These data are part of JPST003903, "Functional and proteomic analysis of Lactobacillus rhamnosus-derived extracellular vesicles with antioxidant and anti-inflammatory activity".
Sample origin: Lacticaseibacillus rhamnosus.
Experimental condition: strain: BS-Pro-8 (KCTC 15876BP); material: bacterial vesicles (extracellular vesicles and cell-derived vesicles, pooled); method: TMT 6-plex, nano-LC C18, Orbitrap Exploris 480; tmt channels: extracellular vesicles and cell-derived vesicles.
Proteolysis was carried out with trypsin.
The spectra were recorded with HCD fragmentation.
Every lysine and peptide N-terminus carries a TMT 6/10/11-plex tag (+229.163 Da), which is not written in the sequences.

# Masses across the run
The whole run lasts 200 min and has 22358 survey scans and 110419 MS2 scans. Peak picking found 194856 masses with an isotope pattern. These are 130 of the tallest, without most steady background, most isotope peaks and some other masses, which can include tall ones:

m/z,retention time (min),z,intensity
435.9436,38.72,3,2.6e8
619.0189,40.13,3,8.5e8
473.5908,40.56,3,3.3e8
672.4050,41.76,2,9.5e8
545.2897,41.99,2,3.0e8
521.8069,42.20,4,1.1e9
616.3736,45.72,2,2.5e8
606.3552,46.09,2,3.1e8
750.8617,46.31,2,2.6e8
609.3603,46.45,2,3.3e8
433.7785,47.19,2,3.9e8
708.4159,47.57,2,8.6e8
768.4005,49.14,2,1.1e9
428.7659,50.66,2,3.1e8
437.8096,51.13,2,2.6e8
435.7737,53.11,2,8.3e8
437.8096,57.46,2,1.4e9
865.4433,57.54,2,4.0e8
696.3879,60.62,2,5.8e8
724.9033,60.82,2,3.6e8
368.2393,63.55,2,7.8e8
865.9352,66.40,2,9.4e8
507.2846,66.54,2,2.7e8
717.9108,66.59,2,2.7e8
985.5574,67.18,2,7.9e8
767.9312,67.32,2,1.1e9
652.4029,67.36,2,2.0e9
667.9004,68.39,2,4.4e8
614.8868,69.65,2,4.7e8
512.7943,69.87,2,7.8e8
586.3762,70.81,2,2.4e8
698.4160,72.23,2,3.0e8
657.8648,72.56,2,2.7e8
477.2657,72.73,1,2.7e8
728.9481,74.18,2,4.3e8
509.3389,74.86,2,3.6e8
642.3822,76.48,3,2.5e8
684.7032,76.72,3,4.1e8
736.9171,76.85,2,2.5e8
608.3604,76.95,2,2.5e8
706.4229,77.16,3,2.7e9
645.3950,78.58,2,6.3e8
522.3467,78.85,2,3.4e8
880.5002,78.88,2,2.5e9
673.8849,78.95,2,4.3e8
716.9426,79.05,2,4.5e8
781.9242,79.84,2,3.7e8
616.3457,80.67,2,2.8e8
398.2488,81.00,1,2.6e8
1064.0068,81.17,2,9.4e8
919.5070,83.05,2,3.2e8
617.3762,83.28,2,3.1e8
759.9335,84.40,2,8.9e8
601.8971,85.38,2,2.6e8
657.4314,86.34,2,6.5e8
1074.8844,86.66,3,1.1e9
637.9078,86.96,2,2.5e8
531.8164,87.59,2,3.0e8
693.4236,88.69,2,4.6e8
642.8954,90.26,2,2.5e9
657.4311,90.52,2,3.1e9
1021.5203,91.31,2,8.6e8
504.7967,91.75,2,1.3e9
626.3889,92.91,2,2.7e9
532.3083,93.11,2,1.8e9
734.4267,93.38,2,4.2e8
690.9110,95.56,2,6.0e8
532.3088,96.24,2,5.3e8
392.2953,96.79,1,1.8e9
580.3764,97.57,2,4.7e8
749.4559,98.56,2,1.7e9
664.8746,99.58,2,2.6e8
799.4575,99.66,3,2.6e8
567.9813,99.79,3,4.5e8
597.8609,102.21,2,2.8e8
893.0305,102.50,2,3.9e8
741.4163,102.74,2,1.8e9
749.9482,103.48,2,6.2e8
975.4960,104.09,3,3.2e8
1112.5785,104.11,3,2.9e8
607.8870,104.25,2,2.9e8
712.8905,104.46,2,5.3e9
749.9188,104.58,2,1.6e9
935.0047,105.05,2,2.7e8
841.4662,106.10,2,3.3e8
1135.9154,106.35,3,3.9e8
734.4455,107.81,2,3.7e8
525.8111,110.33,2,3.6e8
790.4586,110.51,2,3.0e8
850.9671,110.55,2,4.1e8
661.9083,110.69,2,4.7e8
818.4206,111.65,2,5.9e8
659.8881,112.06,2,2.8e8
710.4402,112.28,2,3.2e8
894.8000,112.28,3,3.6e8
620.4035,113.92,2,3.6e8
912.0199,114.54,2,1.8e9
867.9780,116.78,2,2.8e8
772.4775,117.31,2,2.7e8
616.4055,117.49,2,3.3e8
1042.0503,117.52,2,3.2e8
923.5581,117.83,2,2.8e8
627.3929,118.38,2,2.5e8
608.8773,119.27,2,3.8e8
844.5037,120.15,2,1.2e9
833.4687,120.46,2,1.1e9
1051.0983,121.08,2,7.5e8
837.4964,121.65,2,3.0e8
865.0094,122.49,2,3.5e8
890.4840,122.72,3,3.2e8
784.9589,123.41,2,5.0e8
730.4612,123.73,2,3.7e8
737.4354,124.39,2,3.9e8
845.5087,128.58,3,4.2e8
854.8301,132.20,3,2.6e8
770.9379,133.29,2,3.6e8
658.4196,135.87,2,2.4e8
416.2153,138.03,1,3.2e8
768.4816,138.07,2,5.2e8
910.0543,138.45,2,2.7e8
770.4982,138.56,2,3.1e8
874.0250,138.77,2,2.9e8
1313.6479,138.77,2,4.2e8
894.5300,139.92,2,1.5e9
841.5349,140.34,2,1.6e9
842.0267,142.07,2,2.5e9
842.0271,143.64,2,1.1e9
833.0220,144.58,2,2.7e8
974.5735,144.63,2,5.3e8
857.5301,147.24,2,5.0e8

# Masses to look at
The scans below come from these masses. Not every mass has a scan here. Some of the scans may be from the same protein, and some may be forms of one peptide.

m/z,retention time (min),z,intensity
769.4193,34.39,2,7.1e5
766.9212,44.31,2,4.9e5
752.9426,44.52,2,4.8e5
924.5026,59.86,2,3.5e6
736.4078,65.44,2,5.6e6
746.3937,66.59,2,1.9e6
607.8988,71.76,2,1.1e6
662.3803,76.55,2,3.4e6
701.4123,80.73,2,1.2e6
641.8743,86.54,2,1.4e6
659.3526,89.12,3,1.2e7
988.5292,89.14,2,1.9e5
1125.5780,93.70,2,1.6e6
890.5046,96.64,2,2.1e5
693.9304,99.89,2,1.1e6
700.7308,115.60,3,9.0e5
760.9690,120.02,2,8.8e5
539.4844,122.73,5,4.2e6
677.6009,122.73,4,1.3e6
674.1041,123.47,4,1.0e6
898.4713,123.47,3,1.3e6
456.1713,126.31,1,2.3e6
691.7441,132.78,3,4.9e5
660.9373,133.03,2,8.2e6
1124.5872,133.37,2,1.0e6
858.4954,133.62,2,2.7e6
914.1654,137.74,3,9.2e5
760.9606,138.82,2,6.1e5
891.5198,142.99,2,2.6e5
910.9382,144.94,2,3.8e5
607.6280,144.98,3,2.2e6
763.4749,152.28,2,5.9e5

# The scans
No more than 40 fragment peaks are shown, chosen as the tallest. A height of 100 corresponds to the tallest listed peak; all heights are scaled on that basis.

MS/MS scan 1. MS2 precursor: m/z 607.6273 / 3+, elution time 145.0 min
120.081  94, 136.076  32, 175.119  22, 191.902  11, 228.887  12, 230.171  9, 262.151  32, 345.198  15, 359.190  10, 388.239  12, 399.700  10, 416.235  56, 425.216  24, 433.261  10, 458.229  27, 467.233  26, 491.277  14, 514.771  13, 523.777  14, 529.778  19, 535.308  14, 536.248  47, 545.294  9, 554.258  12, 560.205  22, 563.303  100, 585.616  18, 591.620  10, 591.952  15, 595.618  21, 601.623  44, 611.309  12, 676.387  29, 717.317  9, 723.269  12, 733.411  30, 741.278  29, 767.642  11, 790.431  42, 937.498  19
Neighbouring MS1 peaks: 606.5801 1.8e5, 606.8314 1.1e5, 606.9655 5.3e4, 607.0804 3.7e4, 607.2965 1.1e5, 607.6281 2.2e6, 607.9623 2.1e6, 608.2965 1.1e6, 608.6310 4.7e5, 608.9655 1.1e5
Leading candidate: DAFLGSFLYEYSR plus an aluminium ion in place of three protons (+23.958 Da), site not determined - very likely, 90%
From: Albumin (ALB, P02769, Bos taurus), a common contaminant
Interpreted peaks: Imm-F at 120.081 | Imm-Y at 136.076 | y1+ at 175.119 | cleaved tag at 230.171 | y2+ at 262.151 | b1+ at 345.198 | a2+ at 388.239 | b2+ at 416.235 | y3+ at 425.216 | a3+ at 535.308 | b3-H2O+ at 545.294 | y4-H2O+ at 560.205 | b3+ at 563.303 | p-H2O+++ at 601.623 | b4+ at 676.387 | y5-H2O+ at 723.269 | b5+ at 733.411 | y5+ at 741.278

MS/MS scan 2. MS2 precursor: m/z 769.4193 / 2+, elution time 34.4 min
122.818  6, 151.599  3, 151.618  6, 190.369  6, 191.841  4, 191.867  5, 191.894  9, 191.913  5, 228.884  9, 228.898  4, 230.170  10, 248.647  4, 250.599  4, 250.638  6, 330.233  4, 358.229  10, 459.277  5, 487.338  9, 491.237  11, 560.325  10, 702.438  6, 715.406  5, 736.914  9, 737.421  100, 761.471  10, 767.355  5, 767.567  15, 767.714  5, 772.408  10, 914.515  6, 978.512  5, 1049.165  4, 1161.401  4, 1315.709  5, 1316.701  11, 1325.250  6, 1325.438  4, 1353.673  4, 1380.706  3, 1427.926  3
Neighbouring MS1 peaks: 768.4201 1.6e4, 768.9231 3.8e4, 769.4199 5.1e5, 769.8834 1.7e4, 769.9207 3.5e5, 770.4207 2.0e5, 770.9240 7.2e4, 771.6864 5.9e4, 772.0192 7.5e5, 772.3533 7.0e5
Leading candidate: QTTPDAM[+15.9949]ATK - very likely, 90%
From: Probable membrane transporter protein (BWR10_01055, A0A5P5Z8L3)
Interpreted peaks: cleaved tag at 230.170 | a1+ at 330.233 | b1+ at 358.229 | b2+ at 459.277 | b3+ at 560.325 | y5-CH4SO+ at 702.438 | p-CH4SO++ at 737.421 | b5+ at 772.408 | y7-CH4SO+ at 914.515 | y7+ at 978.512

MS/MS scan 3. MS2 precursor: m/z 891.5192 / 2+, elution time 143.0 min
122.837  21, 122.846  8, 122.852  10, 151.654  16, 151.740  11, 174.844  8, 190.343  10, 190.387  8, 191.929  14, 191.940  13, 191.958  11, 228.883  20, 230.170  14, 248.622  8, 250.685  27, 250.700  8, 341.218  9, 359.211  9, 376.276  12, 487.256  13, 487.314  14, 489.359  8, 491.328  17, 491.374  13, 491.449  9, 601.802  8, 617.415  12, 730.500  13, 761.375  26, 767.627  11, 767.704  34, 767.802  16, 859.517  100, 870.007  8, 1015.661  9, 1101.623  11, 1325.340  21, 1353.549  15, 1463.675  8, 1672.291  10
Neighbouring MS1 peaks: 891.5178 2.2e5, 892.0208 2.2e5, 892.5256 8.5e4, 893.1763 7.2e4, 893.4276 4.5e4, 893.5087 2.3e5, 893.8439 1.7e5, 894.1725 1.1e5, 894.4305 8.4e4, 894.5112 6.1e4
Leading candidate: EM[+15.9949]NFTALIGALK - very likely, 90%
From: ABC transporter substrate-binding protein/permease (BWR10_13795, A0A0E3CPV2)
Interpreted peaks: cleaved tag at 230.170 | b1+ at 359.211 | y1+ at 376.276 | y2+ at 489.359 | y4+ at 617.415 | y5+ at 730.500 | p-CH4SO++ at 859.517 | y8+ at 1015.661

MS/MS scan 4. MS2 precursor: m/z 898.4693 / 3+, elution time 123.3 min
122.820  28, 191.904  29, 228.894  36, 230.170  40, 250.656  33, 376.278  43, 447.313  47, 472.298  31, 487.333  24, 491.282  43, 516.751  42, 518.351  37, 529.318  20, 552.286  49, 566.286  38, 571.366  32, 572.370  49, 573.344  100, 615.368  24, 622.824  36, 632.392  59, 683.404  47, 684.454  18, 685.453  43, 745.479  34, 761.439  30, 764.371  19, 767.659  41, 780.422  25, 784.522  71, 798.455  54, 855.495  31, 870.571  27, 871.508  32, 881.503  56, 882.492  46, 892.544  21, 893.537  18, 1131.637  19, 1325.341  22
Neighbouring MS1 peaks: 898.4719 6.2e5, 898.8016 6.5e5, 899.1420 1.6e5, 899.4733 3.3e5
Leading candidate: LGEHNIDVLEGNEQFINAAK plus an aluminium ion in place of three protons (+23.958 Da), site not determined - very likely, 90%
From: Trypsin (P00761, Sus scrofa), a common contaminant
Interpreted peaks: cleaved tag at 230.170 | y1+ at 376.278 | y2+ at 447.313 | b7++ at 516.751 | y3+ at 518.351 | b3+ at 529.318 | b8++ at 566.286 | y4-NH3+ at 615.368 | b9++ at 622.824 | y4+ at 632.392 | y5+ at 745.479 | b12-NH3++ at 764.371 | b5+ at 780.422 | y6+ at 892.544 | y8-H2O+ at 1131.637

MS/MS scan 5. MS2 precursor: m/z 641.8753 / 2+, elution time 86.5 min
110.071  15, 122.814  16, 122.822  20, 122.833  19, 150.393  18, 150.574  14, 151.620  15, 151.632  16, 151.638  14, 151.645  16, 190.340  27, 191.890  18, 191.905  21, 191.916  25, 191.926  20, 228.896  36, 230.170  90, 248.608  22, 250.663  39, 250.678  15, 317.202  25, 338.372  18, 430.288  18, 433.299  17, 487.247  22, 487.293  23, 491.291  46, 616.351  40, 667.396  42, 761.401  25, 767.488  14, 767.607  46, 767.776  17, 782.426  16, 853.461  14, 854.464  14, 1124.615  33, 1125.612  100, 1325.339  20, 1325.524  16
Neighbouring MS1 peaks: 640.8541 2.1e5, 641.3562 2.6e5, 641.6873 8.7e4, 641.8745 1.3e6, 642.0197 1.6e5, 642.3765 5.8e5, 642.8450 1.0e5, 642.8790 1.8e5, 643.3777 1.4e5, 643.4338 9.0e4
Leading candidate: SIADFSGK - near certain, 99%
From: ABC transporter substrate-binding protein/permease (BWR10_13795, A0A0E3CPV2)
Interpreted peaks: cleaved tag at 230.170 | b1+ at 317.202 | b2+ at 430.288 | y2+ at 433.299 | b4+ at 616.351 | y4+ at 667.396 | y5+ at 782.426 | y6+ at 853.461 | y6+ iso1 at 854.464

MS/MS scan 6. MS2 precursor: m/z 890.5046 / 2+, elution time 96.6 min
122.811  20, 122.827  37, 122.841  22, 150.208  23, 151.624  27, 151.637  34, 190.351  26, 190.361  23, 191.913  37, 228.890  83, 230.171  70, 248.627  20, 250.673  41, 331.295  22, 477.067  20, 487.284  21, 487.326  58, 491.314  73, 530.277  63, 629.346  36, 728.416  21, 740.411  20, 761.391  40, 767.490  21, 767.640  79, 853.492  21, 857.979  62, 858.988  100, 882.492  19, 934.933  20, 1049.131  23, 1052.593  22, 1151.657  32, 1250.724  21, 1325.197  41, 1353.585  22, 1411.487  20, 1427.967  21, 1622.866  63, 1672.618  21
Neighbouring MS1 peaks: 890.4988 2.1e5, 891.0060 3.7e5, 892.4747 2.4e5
Leading candidate: ANDVVAQISYNK - very likely, 90%
From: ABC transporter substrate-binding protein/permease (BWR10_13795, A0A0E3CPV2)
Interpreted peaks: cleaved tag at 230.171 | b3+ at 530.277 | b4+ at 629.346 | b5+ at 728.416 | y4+ at 740.411 | y5+ at 853.492 | y7+ at 1052.593 | y8+ at 1151.657 | y9+ at 1250.724

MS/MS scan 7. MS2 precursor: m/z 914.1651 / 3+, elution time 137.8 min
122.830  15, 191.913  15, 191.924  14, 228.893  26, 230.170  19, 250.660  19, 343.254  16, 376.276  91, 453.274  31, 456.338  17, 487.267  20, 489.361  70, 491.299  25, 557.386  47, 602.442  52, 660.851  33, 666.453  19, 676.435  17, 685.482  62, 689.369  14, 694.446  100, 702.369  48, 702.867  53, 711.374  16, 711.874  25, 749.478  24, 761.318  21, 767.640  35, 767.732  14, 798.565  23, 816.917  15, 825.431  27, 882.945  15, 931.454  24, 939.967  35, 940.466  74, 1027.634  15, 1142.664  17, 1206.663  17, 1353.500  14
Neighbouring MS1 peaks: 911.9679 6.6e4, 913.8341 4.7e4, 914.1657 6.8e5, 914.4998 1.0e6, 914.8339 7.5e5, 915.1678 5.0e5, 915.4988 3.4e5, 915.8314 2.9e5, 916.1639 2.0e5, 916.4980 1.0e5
Leading candidate: IITHPNFN[-17.0265]GNTLDNDIM[+15.9949]LIK - long shot, 35%; alternatively IITHPNFNGN[-17.0265]TLDNDIM[+15.9949]LIK - long shot, 35%
Same sequence; the site is what is uncertain.
From: Trypsin (P00761, Sus scrofa), a common contaminant, if the peptide is right
Interpreted peaks for the leading candidate: cleaved tag at 230.170 | b1+ at 343.254 | y1+ at 376.276 | b6++ at 453.274 | b2+ at 456.338 | y2+ at 489.361 | b3+ at 557.386 | y3+ at 602.442 | b10++ at 660.851 | a4+ at 666.453 | b4-H2O+ at 676.435 | y4-CH4SO+ at 685.482 | b4+ at 694.446 | b11-H2O++ at 702.369 | b11-NH3++ at 702.867 | b11++ at 711.374 | b11++ iso1 at 711.874 | y4+ at 749.478 | y5-CH4SO+ at 798.565 | b13-NH3++ at 816.917 | b13++ at 825.431 | b15-NH3++ at 931.454 | b15++ at 939.967 | b15++ iso1 at 940.466 | y7-CH4SO+ at 1027.634 | y8-CH4SO+ at 1142.664

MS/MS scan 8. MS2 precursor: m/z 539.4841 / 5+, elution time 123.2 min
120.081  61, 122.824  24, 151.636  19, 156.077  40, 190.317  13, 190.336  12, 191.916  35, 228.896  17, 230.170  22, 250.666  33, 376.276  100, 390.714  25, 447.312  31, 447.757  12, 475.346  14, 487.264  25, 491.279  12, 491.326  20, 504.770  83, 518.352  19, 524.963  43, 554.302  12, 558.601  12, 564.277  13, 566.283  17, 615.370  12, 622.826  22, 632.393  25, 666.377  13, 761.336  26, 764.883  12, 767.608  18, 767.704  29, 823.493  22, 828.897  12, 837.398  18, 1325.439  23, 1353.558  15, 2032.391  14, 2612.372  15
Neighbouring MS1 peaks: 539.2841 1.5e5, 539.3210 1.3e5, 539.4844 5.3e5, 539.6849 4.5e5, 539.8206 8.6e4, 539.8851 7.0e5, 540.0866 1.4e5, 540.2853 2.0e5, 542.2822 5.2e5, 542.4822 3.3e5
Leading candidate: LGEHNIDVLEGNEQFINAAK, carrying an aluminium ion in place of three protons (+23.958 Da) at an undetermined site - toss-up, 40%
From: Trypsin (P00761, Sus scrofa), a common contaminant, if the peptide is right
Interpreted peaks: Imm-F at 120.081 | cleaved tag at 230.170 | y1+ at 376.276 | b5++ at 390.714 | y2+ at 447.312 | b7++ at 504.770 | y3+ at 518.352 | b8++ at 554.302 | y4-NH3+ at 615.370 | y4+ at 632.393 | b4+ at 666.377 | b13++ at 837.398

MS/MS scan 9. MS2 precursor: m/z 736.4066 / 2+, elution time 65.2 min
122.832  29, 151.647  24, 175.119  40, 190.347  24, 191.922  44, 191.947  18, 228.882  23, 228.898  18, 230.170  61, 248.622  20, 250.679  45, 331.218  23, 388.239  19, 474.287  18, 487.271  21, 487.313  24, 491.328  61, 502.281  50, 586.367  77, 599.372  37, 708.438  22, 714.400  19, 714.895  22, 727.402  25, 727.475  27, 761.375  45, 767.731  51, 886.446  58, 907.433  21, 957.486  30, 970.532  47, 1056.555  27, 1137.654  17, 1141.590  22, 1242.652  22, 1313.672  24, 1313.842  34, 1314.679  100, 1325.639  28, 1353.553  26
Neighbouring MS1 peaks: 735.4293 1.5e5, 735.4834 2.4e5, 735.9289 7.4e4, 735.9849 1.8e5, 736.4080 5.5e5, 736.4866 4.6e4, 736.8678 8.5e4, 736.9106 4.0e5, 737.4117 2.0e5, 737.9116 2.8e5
Leading candidate: TGNPATDAVLQR - near certain, 99%
From: Uncharacterized protein (BWR10_08990, A0A0E3CMF0)
Interpreted peaks: y1+ at 175.119 | cleaved tag at 230.170 | b1+ at 331.218 | b2+ at 388.239 | a3+ at 474.287 | b3+ at 502.281 | y5+ at 586.367 | p-H2O++ at 727.402 | b7+ at 886.446 | b8+ at 957.486 | y9+ at 970.532 | b9+ at 1056.555 | y11+ at 1141.590

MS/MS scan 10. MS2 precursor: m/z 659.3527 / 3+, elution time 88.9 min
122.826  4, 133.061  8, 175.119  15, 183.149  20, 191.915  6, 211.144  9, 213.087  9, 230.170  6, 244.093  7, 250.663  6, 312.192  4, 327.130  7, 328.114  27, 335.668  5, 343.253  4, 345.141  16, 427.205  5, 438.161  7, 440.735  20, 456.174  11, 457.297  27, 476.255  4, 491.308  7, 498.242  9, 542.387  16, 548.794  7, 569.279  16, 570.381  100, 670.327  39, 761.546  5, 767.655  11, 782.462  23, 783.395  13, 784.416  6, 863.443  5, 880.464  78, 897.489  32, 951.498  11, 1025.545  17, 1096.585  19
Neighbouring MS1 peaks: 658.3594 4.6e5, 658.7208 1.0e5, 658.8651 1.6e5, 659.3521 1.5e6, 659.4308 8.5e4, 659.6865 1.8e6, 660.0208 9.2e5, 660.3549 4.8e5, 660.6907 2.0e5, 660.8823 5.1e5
Leading candidate: LNLPDDQAPLTAAHDR - near certain, 99%
From: Uncharacterized protein (BWR10_10555, A0A0J6WBW5)
Interpreted peaks: y1+ at 175.119 | internal LP-CO at 183.149 | internal LP at 211.144 | internal PD at 213.087 | cleaved tag at 230.170 | internal DQ at 244.093 | internal PLT at 312.192 | internal PDD at 328.114 | y6++ at 335.668 | b1+ at 343.253 | y3+ at 427.205 | y8++ at 440.735 | internal PDDQ at 456.174 | b2+ at 457.297 | y9++ at 476.255 | y4+ at 498.242 | a3+ at 542.387 | y5+ at 569.279 | b3+ at 570.381 | y6+ at 670.327 | b5+ at 782.462 | y8-NH3+ at 863.443 | y8+ at 880.464 | b6+ at 897.489 | y9+ at 951.498 | b7+ at 1025.545 | b8+ at 1096.585

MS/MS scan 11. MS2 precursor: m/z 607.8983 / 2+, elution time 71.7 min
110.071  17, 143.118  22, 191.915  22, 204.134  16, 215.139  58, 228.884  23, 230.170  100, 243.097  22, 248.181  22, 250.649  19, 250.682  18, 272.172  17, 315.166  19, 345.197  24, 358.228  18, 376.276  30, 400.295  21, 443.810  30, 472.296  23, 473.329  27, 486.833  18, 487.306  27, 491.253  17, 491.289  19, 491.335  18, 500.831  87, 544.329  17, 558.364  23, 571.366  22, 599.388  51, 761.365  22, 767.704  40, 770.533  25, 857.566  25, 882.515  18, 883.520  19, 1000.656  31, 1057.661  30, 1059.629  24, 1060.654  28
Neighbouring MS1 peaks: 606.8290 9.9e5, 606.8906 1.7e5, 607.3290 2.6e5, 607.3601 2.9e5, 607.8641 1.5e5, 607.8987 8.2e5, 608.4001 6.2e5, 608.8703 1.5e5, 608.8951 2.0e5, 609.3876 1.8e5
Leading candidate: QSPALLK - long shot, 20%; alternatively QSPAIIK - long shot, 10%
The I/L forms fit the peaks equally well.
From: ABC transporter substrate-binding protein/permease (BWR10_13795, A0A0E3CPV2), if the peptide is right
Interpreted peaks for the leading candidate: cleaved tag at 230.170 | b1+ at 358.228 | y1+ at 376.276 | p-NH3++ at 599.388 | y5+ at 770.533 | y6+ at 857.566

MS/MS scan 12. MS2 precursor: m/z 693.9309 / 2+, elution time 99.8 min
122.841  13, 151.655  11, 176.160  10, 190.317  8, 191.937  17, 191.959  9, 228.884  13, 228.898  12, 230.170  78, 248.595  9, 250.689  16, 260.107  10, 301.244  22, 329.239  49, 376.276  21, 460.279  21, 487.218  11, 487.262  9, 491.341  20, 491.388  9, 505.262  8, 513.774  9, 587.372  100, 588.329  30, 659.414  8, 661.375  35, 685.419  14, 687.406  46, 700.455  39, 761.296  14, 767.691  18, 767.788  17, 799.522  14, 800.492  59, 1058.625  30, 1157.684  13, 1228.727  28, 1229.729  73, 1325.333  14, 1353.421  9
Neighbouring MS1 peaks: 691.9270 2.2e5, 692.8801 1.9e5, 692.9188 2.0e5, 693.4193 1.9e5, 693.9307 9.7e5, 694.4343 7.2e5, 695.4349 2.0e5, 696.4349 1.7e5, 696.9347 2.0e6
Leading candidate: VMQVLPNK - near certain, 99%
From: Probable membrane transporter protein (BWR10_01055, A0A5P5Z8L3)
Interpreted peaks: cleaved tag at 230.170 | internal MQ at 260.107 | a1+ at 301.244 | b1+ at 329.239 | y1+ at 376.276 | b2+ at 460.279 | y3+ at 587.372 | a4+ at 659.414 | p-NH3++ at 685.419 | b4+ at 687.406 | y4+ at 700.455 | y5+ at 799.522 | b5+ at 800.492 | y7+ at 1058.625

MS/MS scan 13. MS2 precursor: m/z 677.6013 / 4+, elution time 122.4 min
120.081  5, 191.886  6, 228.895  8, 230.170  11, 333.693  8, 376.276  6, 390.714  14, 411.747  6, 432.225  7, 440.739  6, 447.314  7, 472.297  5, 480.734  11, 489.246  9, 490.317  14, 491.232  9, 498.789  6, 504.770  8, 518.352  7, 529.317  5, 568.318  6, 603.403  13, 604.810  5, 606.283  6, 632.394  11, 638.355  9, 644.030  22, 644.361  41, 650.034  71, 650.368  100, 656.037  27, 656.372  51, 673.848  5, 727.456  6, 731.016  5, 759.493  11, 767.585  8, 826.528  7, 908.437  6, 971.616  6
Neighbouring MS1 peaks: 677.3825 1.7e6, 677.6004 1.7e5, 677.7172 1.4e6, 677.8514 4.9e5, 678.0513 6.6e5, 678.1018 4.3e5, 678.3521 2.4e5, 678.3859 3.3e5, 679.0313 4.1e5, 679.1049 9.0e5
Leading candidate: LGEHNIDVLEGNEQFINAAK, carrying a calcium ion in place of two protons (+37.947 Da) at an undetermined site - toss-up, 40%
From: Trypsin (P00761, Sus scrofa), a common contaminant, if the peptide is right
Interpreted peaks: Imm-F at 120.081 | cleaved tag at 230.170 | b4++ at 333.693 | y1+ at 376.276 | b5++ at 390.714 | y2+ at 447.314 | b7++ at 504.770 | y3+ at 518.352 | b3+ at 529.317 | y4+ at 632.394

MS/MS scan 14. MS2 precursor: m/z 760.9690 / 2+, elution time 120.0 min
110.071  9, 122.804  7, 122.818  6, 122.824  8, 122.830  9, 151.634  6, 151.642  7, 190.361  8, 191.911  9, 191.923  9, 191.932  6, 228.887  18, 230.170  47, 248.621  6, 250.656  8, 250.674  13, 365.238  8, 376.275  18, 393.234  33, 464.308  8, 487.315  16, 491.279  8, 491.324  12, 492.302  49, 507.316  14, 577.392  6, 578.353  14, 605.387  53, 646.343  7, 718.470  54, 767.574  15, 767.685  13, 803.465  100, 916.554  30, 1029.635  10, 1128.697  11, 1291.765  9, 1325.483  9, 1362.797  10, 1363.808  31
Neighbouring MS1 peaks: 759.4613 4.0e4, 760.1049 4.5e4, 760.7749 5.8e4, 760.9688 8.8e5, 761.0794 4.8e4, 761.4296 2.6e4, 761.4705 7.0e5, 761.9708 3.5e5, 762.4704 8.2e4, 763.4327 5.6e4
Leading candidate: YVILPQAMK - near certain, 99%
From: ABC transporter substrate-binding protein/permease (BWR10_13795, A0A0E3CPV2)
Interpreted peaks: cleaved tag at 230.170 | a1+ at 365.238 | y1+ at 376.275 | b1+ at 393.234 | a2+ at 464.308 | b2+ at 492.302 | y2+ at 507.316 | a3+ at 577.392 | y3+ at 578.353 | b3+ at 605.387 | b4+ at 718.470 | y5+ at 803.465 | y6+ at 916.554 | y7+ at 1029.635 | y8+ at 1128.697

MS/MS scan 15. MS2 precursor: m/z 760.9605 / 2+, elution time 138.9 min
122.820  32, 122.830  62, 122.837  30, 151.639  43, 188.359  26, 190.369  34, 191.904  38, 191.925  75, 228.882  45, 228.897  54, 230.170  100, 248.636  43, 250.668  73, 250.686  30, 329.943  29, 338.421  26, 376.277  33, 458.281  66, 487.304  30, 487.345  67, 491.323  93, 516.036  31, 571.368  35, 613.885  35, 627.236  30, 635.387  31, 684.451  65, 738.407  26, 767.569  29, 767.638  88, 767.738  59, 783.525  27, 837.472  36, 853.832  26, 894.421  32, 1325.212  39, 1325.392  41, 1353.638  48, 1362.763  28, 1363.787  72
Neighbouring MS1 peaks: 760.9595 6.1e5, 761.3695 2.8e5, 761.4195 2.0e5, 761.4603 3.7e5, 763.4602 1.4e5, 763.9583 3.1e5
Leading candidate: IDLIVSGMSK - very likely, 85%
From: ABC transporter substrate-binding protein/permease (BWR10_13795, A0A0E3CPV2)
Interpreted peaks: cleaved tag at 230.170 | y1+ at 376.277 | b2+ at 458.281 | b3+ at 571.368 | b4+ at 684.451 | y5+ at 738.407 | b5+ at 783.525 | y6+ at 837.472

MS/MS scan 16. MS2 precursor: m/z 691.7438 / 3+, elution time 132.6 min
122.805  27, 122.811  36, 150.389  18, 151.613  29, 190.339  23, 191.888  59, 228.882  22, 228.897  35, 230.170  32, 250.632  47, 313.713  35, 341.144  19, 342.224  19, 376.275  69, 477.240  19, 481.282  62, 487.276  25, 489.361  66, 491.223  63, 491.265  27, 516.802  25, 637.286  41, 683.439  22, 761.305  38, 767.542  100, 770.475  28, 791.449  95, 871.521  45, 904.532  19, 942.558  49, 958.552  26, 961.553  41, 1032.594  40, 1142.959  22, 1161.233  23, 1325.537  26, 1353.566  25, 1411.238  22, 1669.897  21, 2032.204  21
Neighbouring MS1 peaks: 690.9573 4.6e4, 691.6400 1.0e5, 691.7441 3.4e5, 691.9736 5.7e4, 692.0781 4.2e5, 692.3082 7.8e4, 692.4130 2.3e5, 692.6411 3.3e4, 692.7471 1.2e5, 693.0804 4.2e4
Leading candidate: YGLEVIGAVATSGHIK - near certain, 99%
From: Uncharacterized protein (BWR10_10555, A0A0J6WBW5)
Interpreted peaks: cleaved tag at 230.170 | y3++ at 313.713 | y4++ at 342.224 | y1+ at 376.275 | y2+ at 489.361 | y4+ at 683.439 | y5+ at 770.475 | b5+ at 791.449 | y6+ at 871.521 | b6+ at 904.532 | y7+ at 942.558 | b7+ at 961.553 | b8+ at 1032.594

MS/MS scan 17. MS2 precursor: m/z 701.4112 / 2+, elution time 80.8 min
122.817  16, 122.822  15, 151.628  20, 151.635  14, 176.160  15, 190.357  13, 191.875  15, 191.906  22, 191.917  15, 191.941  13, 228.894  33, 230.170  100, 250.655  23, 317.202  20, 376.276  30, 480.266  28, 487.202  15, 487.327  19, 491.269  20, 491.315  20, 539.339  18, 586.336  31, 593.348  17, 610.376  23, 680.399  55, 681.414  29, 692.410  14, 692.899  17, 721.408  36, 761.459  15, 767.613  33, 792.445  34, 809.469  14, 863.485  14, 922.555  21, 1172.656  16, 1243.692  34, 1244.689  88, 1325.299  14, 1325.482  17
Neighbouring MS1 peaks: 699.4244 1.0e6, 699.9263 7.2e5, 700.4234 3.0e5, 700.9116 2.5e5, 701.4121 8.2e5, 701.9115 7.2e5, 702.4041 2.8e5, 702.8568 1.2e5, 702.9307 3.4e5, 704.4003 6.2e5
Leading candidate: SYLQAAYK - near certain, 99%
From: ABC transporter substrate-binding protein/permease (BWR10_13795, A0A0E3CPV2)
Interpreted peaks: cleaved tag at 230.170 | b1+ at 317.202 | y1+ at 376.276 | b2+ at 480.266 | y2+ at 539.339 | b3+ at 593.348 | y3+ at 610.376 | y4+ at 681.414 | p-H2O++ at 692.410 | p-NH3++ at 692.899 | b4+ at 721.408 | b5+ at 792.445 | y5+ at 809.469 | b6+ at 863.485 | y6+ at 922.555

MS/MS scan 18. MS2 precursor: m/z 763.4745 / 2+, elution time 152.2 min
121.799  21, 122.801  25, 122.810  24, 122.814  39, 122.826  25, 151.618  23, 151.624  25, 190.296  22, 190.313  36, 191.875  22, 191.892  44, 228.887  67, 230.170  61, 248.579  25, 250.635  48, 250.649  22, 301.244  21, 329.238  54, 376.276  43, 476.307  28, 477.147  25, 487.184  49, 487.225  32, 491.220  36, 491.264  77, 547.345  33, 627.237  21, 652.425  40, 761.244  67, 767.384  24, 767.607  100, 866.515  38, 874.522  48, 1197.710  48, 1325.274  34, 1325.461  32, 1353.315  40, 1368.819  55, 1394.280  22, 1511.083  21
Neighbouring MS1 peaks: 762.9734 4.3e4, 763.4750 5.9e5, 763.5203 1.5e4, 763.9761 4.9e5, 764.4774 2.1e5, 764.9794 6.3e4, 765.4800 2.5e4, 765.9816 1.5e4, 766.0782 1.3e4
Leading candidate: VFAIVDYLK - near certain, 99%
From: Uncharacterized protein (BWR10_10555, A0A0J6WBW5)
Interpreted peaks: cleaved tag at 230.170 | a1+ at 301.244 | b1+ at 329.238 | y1+ at 376.276 | b2+ at 476.307 | b3+ at 547.345 | y3+ at 652.425 | y5+ at 866.515 | b6+ at 874.522 | y8+ at 1197.710

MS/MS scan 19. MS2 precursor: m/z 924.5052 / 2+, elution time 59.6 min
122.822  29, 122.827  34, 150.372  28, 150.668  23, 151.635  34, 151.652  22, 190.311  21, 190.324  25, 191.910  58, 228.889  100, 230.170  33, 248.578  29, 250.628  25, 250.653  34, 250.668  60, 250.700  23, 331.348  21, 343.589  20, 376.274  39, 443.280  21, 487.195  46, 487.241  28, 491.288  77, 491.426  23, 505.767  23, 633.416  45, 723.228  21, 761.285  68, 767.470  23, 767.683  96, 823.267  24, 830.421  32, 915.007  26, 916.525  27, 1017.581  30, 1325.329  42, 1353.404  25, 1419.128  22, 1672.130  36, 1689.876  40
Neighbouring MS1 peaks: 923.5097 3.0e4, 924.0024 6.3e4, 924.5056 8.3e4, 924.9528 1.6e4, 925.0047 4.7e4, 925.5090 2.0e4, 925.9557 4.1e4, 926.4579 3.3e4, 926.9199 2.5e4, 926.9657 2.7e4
Leading candidate: NVTGNDTPADSAVK selected as M+1 - likely, 80%
From: Uncharacterized protein (BWR10_08990, A0A0E3CMF0), if the peptide is right
Interpreted peaks: cleaved tag at 230.170 | y1+ at 376.274 | b2+ at 443.280 | y4+ at 633.416 | b6+ at 830.421 | p-H2O++ at 915.007 | y7+ at 916.525 | y8+ at 1017.581

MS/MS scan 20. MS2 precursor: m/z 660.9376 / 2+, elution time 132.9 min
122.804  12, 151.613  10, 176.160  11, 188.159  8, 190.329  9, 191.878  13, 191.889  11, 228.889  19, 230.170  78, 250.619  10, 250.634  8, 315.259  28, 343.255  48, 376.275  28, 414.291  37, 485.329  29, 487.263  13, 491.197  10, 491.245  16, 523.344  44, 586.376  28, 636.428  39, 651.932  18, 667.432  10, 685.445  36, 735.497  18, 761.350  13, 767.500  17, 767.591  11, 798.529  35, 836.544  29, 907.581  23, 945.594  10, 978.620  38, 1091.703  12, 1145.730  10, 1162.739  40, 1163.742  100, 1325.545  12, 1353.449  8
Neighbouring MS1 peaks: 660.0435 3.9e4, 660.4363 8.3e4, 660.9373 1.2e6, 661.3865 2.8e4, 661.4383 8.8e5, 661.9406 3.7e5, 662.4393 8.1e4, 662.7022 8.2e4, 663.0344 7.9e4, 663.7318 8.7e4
Leading candidate: LAATVLFK - near certain, 99%
From: Uncharacterized protein (BWR10_08990, A0A0E3CMF0)
Interpreted peaks: cleaved tag at 230.170 | a1+ at 315.259 | b1+ at 343.255 | y1+ at 376.275 | b2+ at 414.291 | b3+ at 485.329 | y2+ at 523.344 | b4+ at 586.376 | y3+ at 636.428 | p-H2O++ at 651.932 | b5-H2O+ at 667.432 | b5+ at 685.445 | y4+ at 735.497 | b6+ at 798.529 | y5+ at 836.544 | y6+ at 907.581 | b7+ at 945.594 | y7+ at 978.620

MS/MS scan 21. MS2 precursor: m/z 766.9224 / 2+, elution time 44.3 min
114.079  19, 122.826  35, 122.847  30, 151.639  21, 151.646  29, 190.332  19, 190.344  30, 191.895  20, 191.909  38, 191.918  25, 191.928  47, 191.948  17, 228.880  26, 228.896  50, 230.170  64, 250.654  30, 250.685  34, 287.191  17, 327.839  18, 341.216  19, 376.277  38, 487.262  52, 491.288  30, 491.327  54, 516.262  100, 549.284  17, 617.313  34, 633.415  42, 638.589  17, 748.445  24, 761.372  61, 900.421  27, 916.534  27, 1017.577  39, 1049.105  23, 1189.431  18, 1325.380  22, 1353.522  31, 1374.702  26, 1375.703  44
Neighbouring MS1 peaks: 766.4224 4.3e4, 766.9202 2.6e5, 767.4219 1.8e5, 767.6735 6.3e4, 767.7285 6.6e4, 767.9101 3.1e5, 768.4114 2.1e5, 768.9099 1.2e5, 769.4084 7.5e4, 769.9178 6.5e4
Leading candidate: GNDTPADSAVK - near certain, 99%
From: Uncharacterized protein (BWR10_08990, A0A0E3CMF0)
Interpreted peaks: cleaved tag at 230.170 | b1+ at 287.191 | y1+ at 376.277 | b3+ at 516.262 | b4+ at 617.313 | y4+ at 633.415 | y5+ at 748.445 | b7+ at 900.421 | y7+ at 916.534 | y8+ at 1017.577

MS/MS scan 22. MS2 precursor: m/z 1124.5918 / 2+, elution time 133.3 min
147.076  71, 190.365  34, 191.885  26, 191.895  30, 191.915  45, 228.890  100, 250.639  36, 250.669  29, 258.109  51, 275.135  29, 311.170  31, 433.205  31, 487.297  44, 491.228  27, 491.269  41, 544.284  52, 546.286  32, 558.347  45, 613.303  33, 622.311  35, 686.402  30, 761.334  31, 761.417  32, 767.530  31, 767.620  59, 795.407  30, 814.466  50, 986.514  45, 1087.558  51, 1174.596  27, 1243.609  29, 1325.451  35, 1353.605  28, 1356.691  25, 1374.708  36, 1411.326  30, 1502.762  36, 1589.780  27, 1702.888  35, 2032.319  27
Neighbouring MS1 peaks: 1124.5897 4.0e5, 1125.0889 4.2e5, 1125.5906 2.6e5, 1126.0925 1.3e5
Leading candidate: SLQQQGDTSSLQSILTGQQ - near certain, 99%
From: Uncharacterized protein (BWR10_08990, A0A0E3CMF0)
Interpreted peaks: y1+ at 147.076 | y2-NH3+ at 258.109 | y2+ at 275.135 | y4+ at 433.205 | y5+ at 546.286 | b3+ at 558.347 | b4+ at 686.402 | b5+ at 814.466 | b7+ at 986.514 | b8+ at 1087.558 | b9+ at 1174.596 | b10-H2O+ at 1243.609 | b11-H2O+ at 1356.691 | b11+ at 1374.708 | b12+ at 1502.762 | b13+ at 1589.780 | b14+ at 1702.888

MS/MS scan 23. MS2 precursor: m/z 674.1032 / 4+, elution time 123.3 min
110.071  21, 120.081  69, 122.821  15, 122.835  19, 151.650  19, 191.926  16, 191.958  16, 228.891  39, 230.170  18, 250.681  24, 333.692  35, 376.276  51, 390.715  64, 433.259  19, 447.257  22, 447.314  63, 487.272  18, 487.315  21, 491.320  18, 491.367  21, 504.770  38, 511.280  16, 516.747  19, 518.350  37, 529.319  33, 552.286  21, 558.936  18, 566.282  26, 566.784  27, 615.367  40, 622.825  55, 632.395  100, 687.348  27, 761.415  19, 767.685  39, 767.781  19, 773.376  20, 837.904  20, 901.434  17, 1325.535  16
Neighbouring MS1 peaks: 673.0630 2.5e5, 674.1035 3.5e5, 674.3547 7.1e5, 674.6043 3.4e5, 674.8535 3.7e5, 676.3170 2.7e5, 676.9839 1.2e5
Same neutral mass as scan 4, in a different charge state and at about the same time. The peaks in common include scan 4's b3+, b7++, b8++, b9++, y1+, y2+, y3+ and y4+.
Leading candidate: LGEHNIDVLEGNEQFINAAK with an aluminium ion in place of three protons (+23.958 Da) (unlocalised) - very likely, 90%
From: Trypsin (P00761, Sus scrofa), a common contaminant
Interpreted peaks: Imm-H at 110.071 | Imm-F at 120.081 | cleaved tag at 230.170 | b4++ at 333.692 | y1+ at 376.276 | b5++ at 390.715 | b6++ at 447.257 | y2+ at 447.314 | b7++ at 516.747 | y3+ at 518.350 | b3+ at 529.319 | b8++ at 566.282 | b8++ iso1 at 566.784 | y4-NH3+ at 615.367 | b9++ at 622.825 | y4+ at 632.395 | b10++ at 687.348 | b14++ at 901.434

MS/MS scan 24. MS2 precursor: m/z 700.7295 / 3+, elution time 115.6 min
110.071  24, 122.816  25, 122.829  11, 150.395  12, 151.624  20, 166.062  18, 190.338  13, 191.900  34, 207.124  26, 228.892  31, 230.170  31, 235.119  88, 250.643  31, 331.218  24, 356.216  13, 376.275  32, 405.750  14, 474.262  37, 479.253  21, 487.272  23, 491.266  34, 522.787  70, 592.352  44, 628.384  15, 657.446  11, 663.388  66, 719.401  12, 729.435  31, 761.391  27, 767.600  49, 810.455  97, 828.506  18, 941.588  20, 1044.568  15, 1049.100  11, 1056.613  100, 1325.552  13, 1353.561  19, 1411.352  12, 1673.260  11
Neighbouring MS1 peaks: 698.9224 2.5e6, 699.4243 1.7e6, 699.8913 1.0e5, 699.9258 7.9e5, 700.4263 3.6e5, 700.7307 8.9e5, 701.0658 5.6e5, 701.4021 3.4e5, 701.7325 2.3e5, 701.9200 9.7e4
Leading candidate: TPSLTVIDPHFATDK - near certain, 99%
From: ABC transporter substrate-binding protein/permease (BWR10_13795, A0A0E3CPV2)
Interpreted peaks: Imm-H at 110.071 | internal PH-CO at 207.124 | cleaved tag at 230.170 | internal PH at 235.119 | b1+ at 331.218 | y1+ at 376.275 | y6++ at 474.262 | y7++ at 522.787 | y3+ at 592.352 | b4+ at 628.384 | y4+ at 663.388 | b11++ at 719.401 | b5+ at 729.435 | y5+ at 810.455 | b6+ at 828.506 | b7+ at 941.588 | y7+ at 1044.568 | b8+ at 1056.613

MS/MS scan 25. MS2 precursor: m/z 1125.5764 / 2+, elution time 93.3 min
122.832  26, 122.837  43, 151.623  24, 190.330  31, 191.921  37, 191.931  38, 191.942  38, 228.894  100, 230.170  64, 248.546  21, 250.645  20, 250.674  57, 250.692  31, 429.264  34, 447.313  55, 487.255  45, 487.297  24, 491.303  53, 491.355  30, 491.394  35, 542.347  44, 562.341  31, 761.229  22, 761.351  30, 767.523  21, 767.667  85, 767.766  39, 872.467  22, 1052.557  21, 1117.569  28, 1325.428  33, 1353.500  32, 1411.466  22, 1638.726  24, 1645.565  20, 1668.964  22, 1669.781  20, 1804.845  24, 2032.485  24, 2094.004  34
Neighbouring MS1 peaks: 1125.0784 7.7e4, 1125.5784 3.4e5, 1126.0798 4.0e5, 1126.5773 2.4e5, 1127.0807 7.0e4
Leading candidate: QAIASGDYYQAYQDAK - very likely, 90%
From: Uncharacterized protein (BWR10_08990, A0A0E3CMF0)
Interpreted peaks: cleaved tag at 230.170 | b2+ at 429.264 | y2+ at 447.313 | b3+ at 542.347 | y3+ at 562.341 | b7+ at 872.467 | y7+ at 1052.557 | y14-NH3+ at 1804.845

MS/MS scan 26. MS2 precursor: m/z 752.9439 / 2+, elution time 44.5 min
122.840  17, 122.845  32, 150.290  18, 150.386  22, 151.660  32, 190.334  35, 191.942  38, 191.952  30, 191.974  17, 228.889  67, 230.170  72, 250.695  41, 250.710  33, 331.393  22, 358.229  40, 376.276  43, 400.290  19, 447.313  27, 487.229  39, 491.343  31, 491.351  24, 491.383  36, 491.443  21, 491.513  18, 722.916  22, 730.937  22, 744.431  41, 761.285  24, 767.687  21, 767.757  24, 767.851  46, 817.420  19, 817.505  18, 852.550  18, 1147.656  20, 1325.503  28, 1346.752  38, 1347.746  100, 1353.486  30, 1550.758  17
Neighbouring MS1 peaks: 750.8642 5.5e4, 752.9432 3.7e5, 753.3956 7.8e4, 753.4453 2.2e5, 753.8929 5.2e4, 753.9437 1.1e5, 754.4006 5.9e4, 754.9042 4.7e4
Leading candidate: QTTQEQLAK - likely, 80%
From: ABC transporter substrate-binding protein/permease (BWR10_13795, A0A0E3CPV2), if the peptide is right
Interpreted peaks: cleaved tag at 230.170 | b1+ at 358.229 | y1+ at 376.276 | y2+ at 447.313 | p-NH3++ at 744.431 | b5+ at 817.420 | y5+ at 817.505 | y8+ at 1147.656

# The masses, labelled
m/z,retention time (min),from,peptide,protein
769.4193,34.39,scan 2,QTTPDAM[+15.9949]ATK,Probable membrane transporter protein (A0A5P5Z8L3)
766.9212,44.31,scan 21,GNDTPADSAVK,Uncharacterized protein (A0A0E3CMF0)
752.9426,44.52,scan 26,QTTQEQLAK (uncertain),"ABC transporter substrate-binding protein/permease (A0A0E3CPV2), if the peptide is right"
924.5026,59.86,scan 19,NVTGNDTPADSAVK selected as M+1 (uncertain),"Uncharacterized protein (A0A0E3CMF0), if the peptide is right"
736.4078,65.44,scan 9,TGNPATDAVLQR,Uncharacterized protein (A0A0E3CMF0)
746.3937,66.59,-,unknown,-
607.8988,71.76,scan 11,QSPALLK (only a guess),"ABC transporter substrate-binding protein/permease (A0A0E3CPV2), if the peptide is right"
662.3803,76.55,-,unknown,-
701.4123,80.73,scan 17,SYLQAAYK,ABC transporter substrate-binding protein/permease (A0A0E3CPV2)
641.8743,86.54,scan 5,SIADFSGK,ABC transporter substrate-binding protein/permease (A0A0E3CPV2)
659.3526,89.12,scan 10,LNLPDDQAPLTAAHDR,Uncharacterized protein (A0A0J6WBW5)
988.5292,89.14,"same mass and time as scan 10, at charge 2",LNLPDDQAPLTAAHDR,Uncharacterized protein (A0A0J6WBW5)
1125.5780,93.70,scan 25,QAIASGDYYQAYQDAK,Uncharacterized protein (A0A0E3CMF0)
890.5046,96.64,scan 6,ANDVVAQISYNK,ABC transporter substrate-binding protein/permease (A0A0E3CPV2)
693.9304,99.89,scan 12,VMQVLPNK,Probable membrane transporter protein (A0A5P5Z8L3)
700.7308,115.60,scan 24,TPSLTVIDPHFATDK,ABC transporter substrate-binding protein/permease (A0A0E3CPV2)
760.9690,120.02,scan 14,YVILPQAMK,ABC transporter substrate-binding protein/permease (A0A0E3CPV2)
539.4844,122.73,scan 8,"LGEHNIDVLEGNEQFINAAK and an aluminium ion in place of three protons (+23.958 Da), position not fixed by the fragments (only a guess)","Trypsin (P00761) of Sus scrofa, a contaminant, if the peptide is right"
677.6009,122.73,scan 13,"LGEHNIDVLEGNEQFINAAK, carrying a calcium ion in place of two protons (+37.947 Da) at an undetermined site (only a guess)","Trypsin (P00761) of Sus scrofa, a contaminant, if the peptide is right"
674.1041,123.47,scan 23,LGEHNIDVLEGNEQFINAAK with an aluminium ion in place of three protons (+23.958 Da); the site is not settled,"Trypsin (P00761) of Sus scrofa, a contaminant"
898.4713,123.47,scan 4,"LGEHNIDVLEGNEQFINAAK plus an aluminium ion in place of three protons (+23.958 Da), site not determined","Trypsin (P00761) of Sus scrofa, a contaminant"
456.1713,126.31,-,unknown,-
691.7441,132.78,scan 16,YGLEVIGAVATSGHIK,Uncharacterized protein (A0A0J6WBW5)
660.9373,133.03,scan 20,LAATVLFK,Uncharacterized protein (A0A0E3CMF0)
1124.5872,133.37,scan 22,SLQQQGDTSSLQSILTGQQ,Uncharacterized protein (A0A0E3CMF0)
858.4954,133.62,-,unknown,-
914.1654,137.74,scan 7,IITHPNFN[-17.0265]GNTLDNDIM[+15.9949]LIK (only a guess),"Trypsin (P00761) of Sus scrofa, a contaminant, if the peptide is right"
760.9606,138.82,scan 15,IDLIVSGMSK,ABC transporter substrate-binding protein/permease (A0A0E3CPV2)
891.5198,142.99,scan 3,EM[+15.9949]NFTALIGALK,ABC transporter substrate-binding protein/permease (A0A0E3CPV2)
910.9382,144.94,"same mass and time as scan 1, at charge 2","DAFLGSFLYEYSR plus an aluminium ion in place of three protons (+23.958 Da), site not determined","ALB of Bos taurus, a contaminant"
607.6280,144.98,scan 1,"DAFLGSFLYEYSR and an aluminium ion in place of three protons (+23.958 Da), position not fixed by the fragments","ALB of Bos taurus, a contaminant"
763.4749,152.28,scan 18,VFAIVDYLK,Uncharacterized protein (A0A0J6WBW5)

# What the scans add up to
- Scans 2 and 12: 2 peptides of Probable membrane transporter protein (BWR10_01055, A0A5P5Z8L3). These scans cover residues 128-137 and 247-254 of its 280 residues.
- Scans 3, 5, 6, 14, 15, 17 and 24: 7 peptides of ABC transporter substrate-binding protein/permease (BWR10_13795, A0A0E3CPV2). These scans cover residues 91-102, 106-115, 148-155, 184-195, 213-227, 259-266 and 402-410 of its 482 residues. Scans 11 and 26 may belong here too.
- Scans 9, 20, 21, 22 and 25: 5 peptides of Uncharacterized protein (BWR10_08990, A0A0E3CMF0). These scans cover residues 51-61, 73-84, 124-131 and 140-174 of its 174 residues. Scan 19 may belong here too.
- Scans 10, 16 and 18: 3 peptides of Uncharacterized protein (BWR10_10555, A0A0J6WBW5). These scans cover residues 32-40, 66-81 and 121-136 of its 162 residues.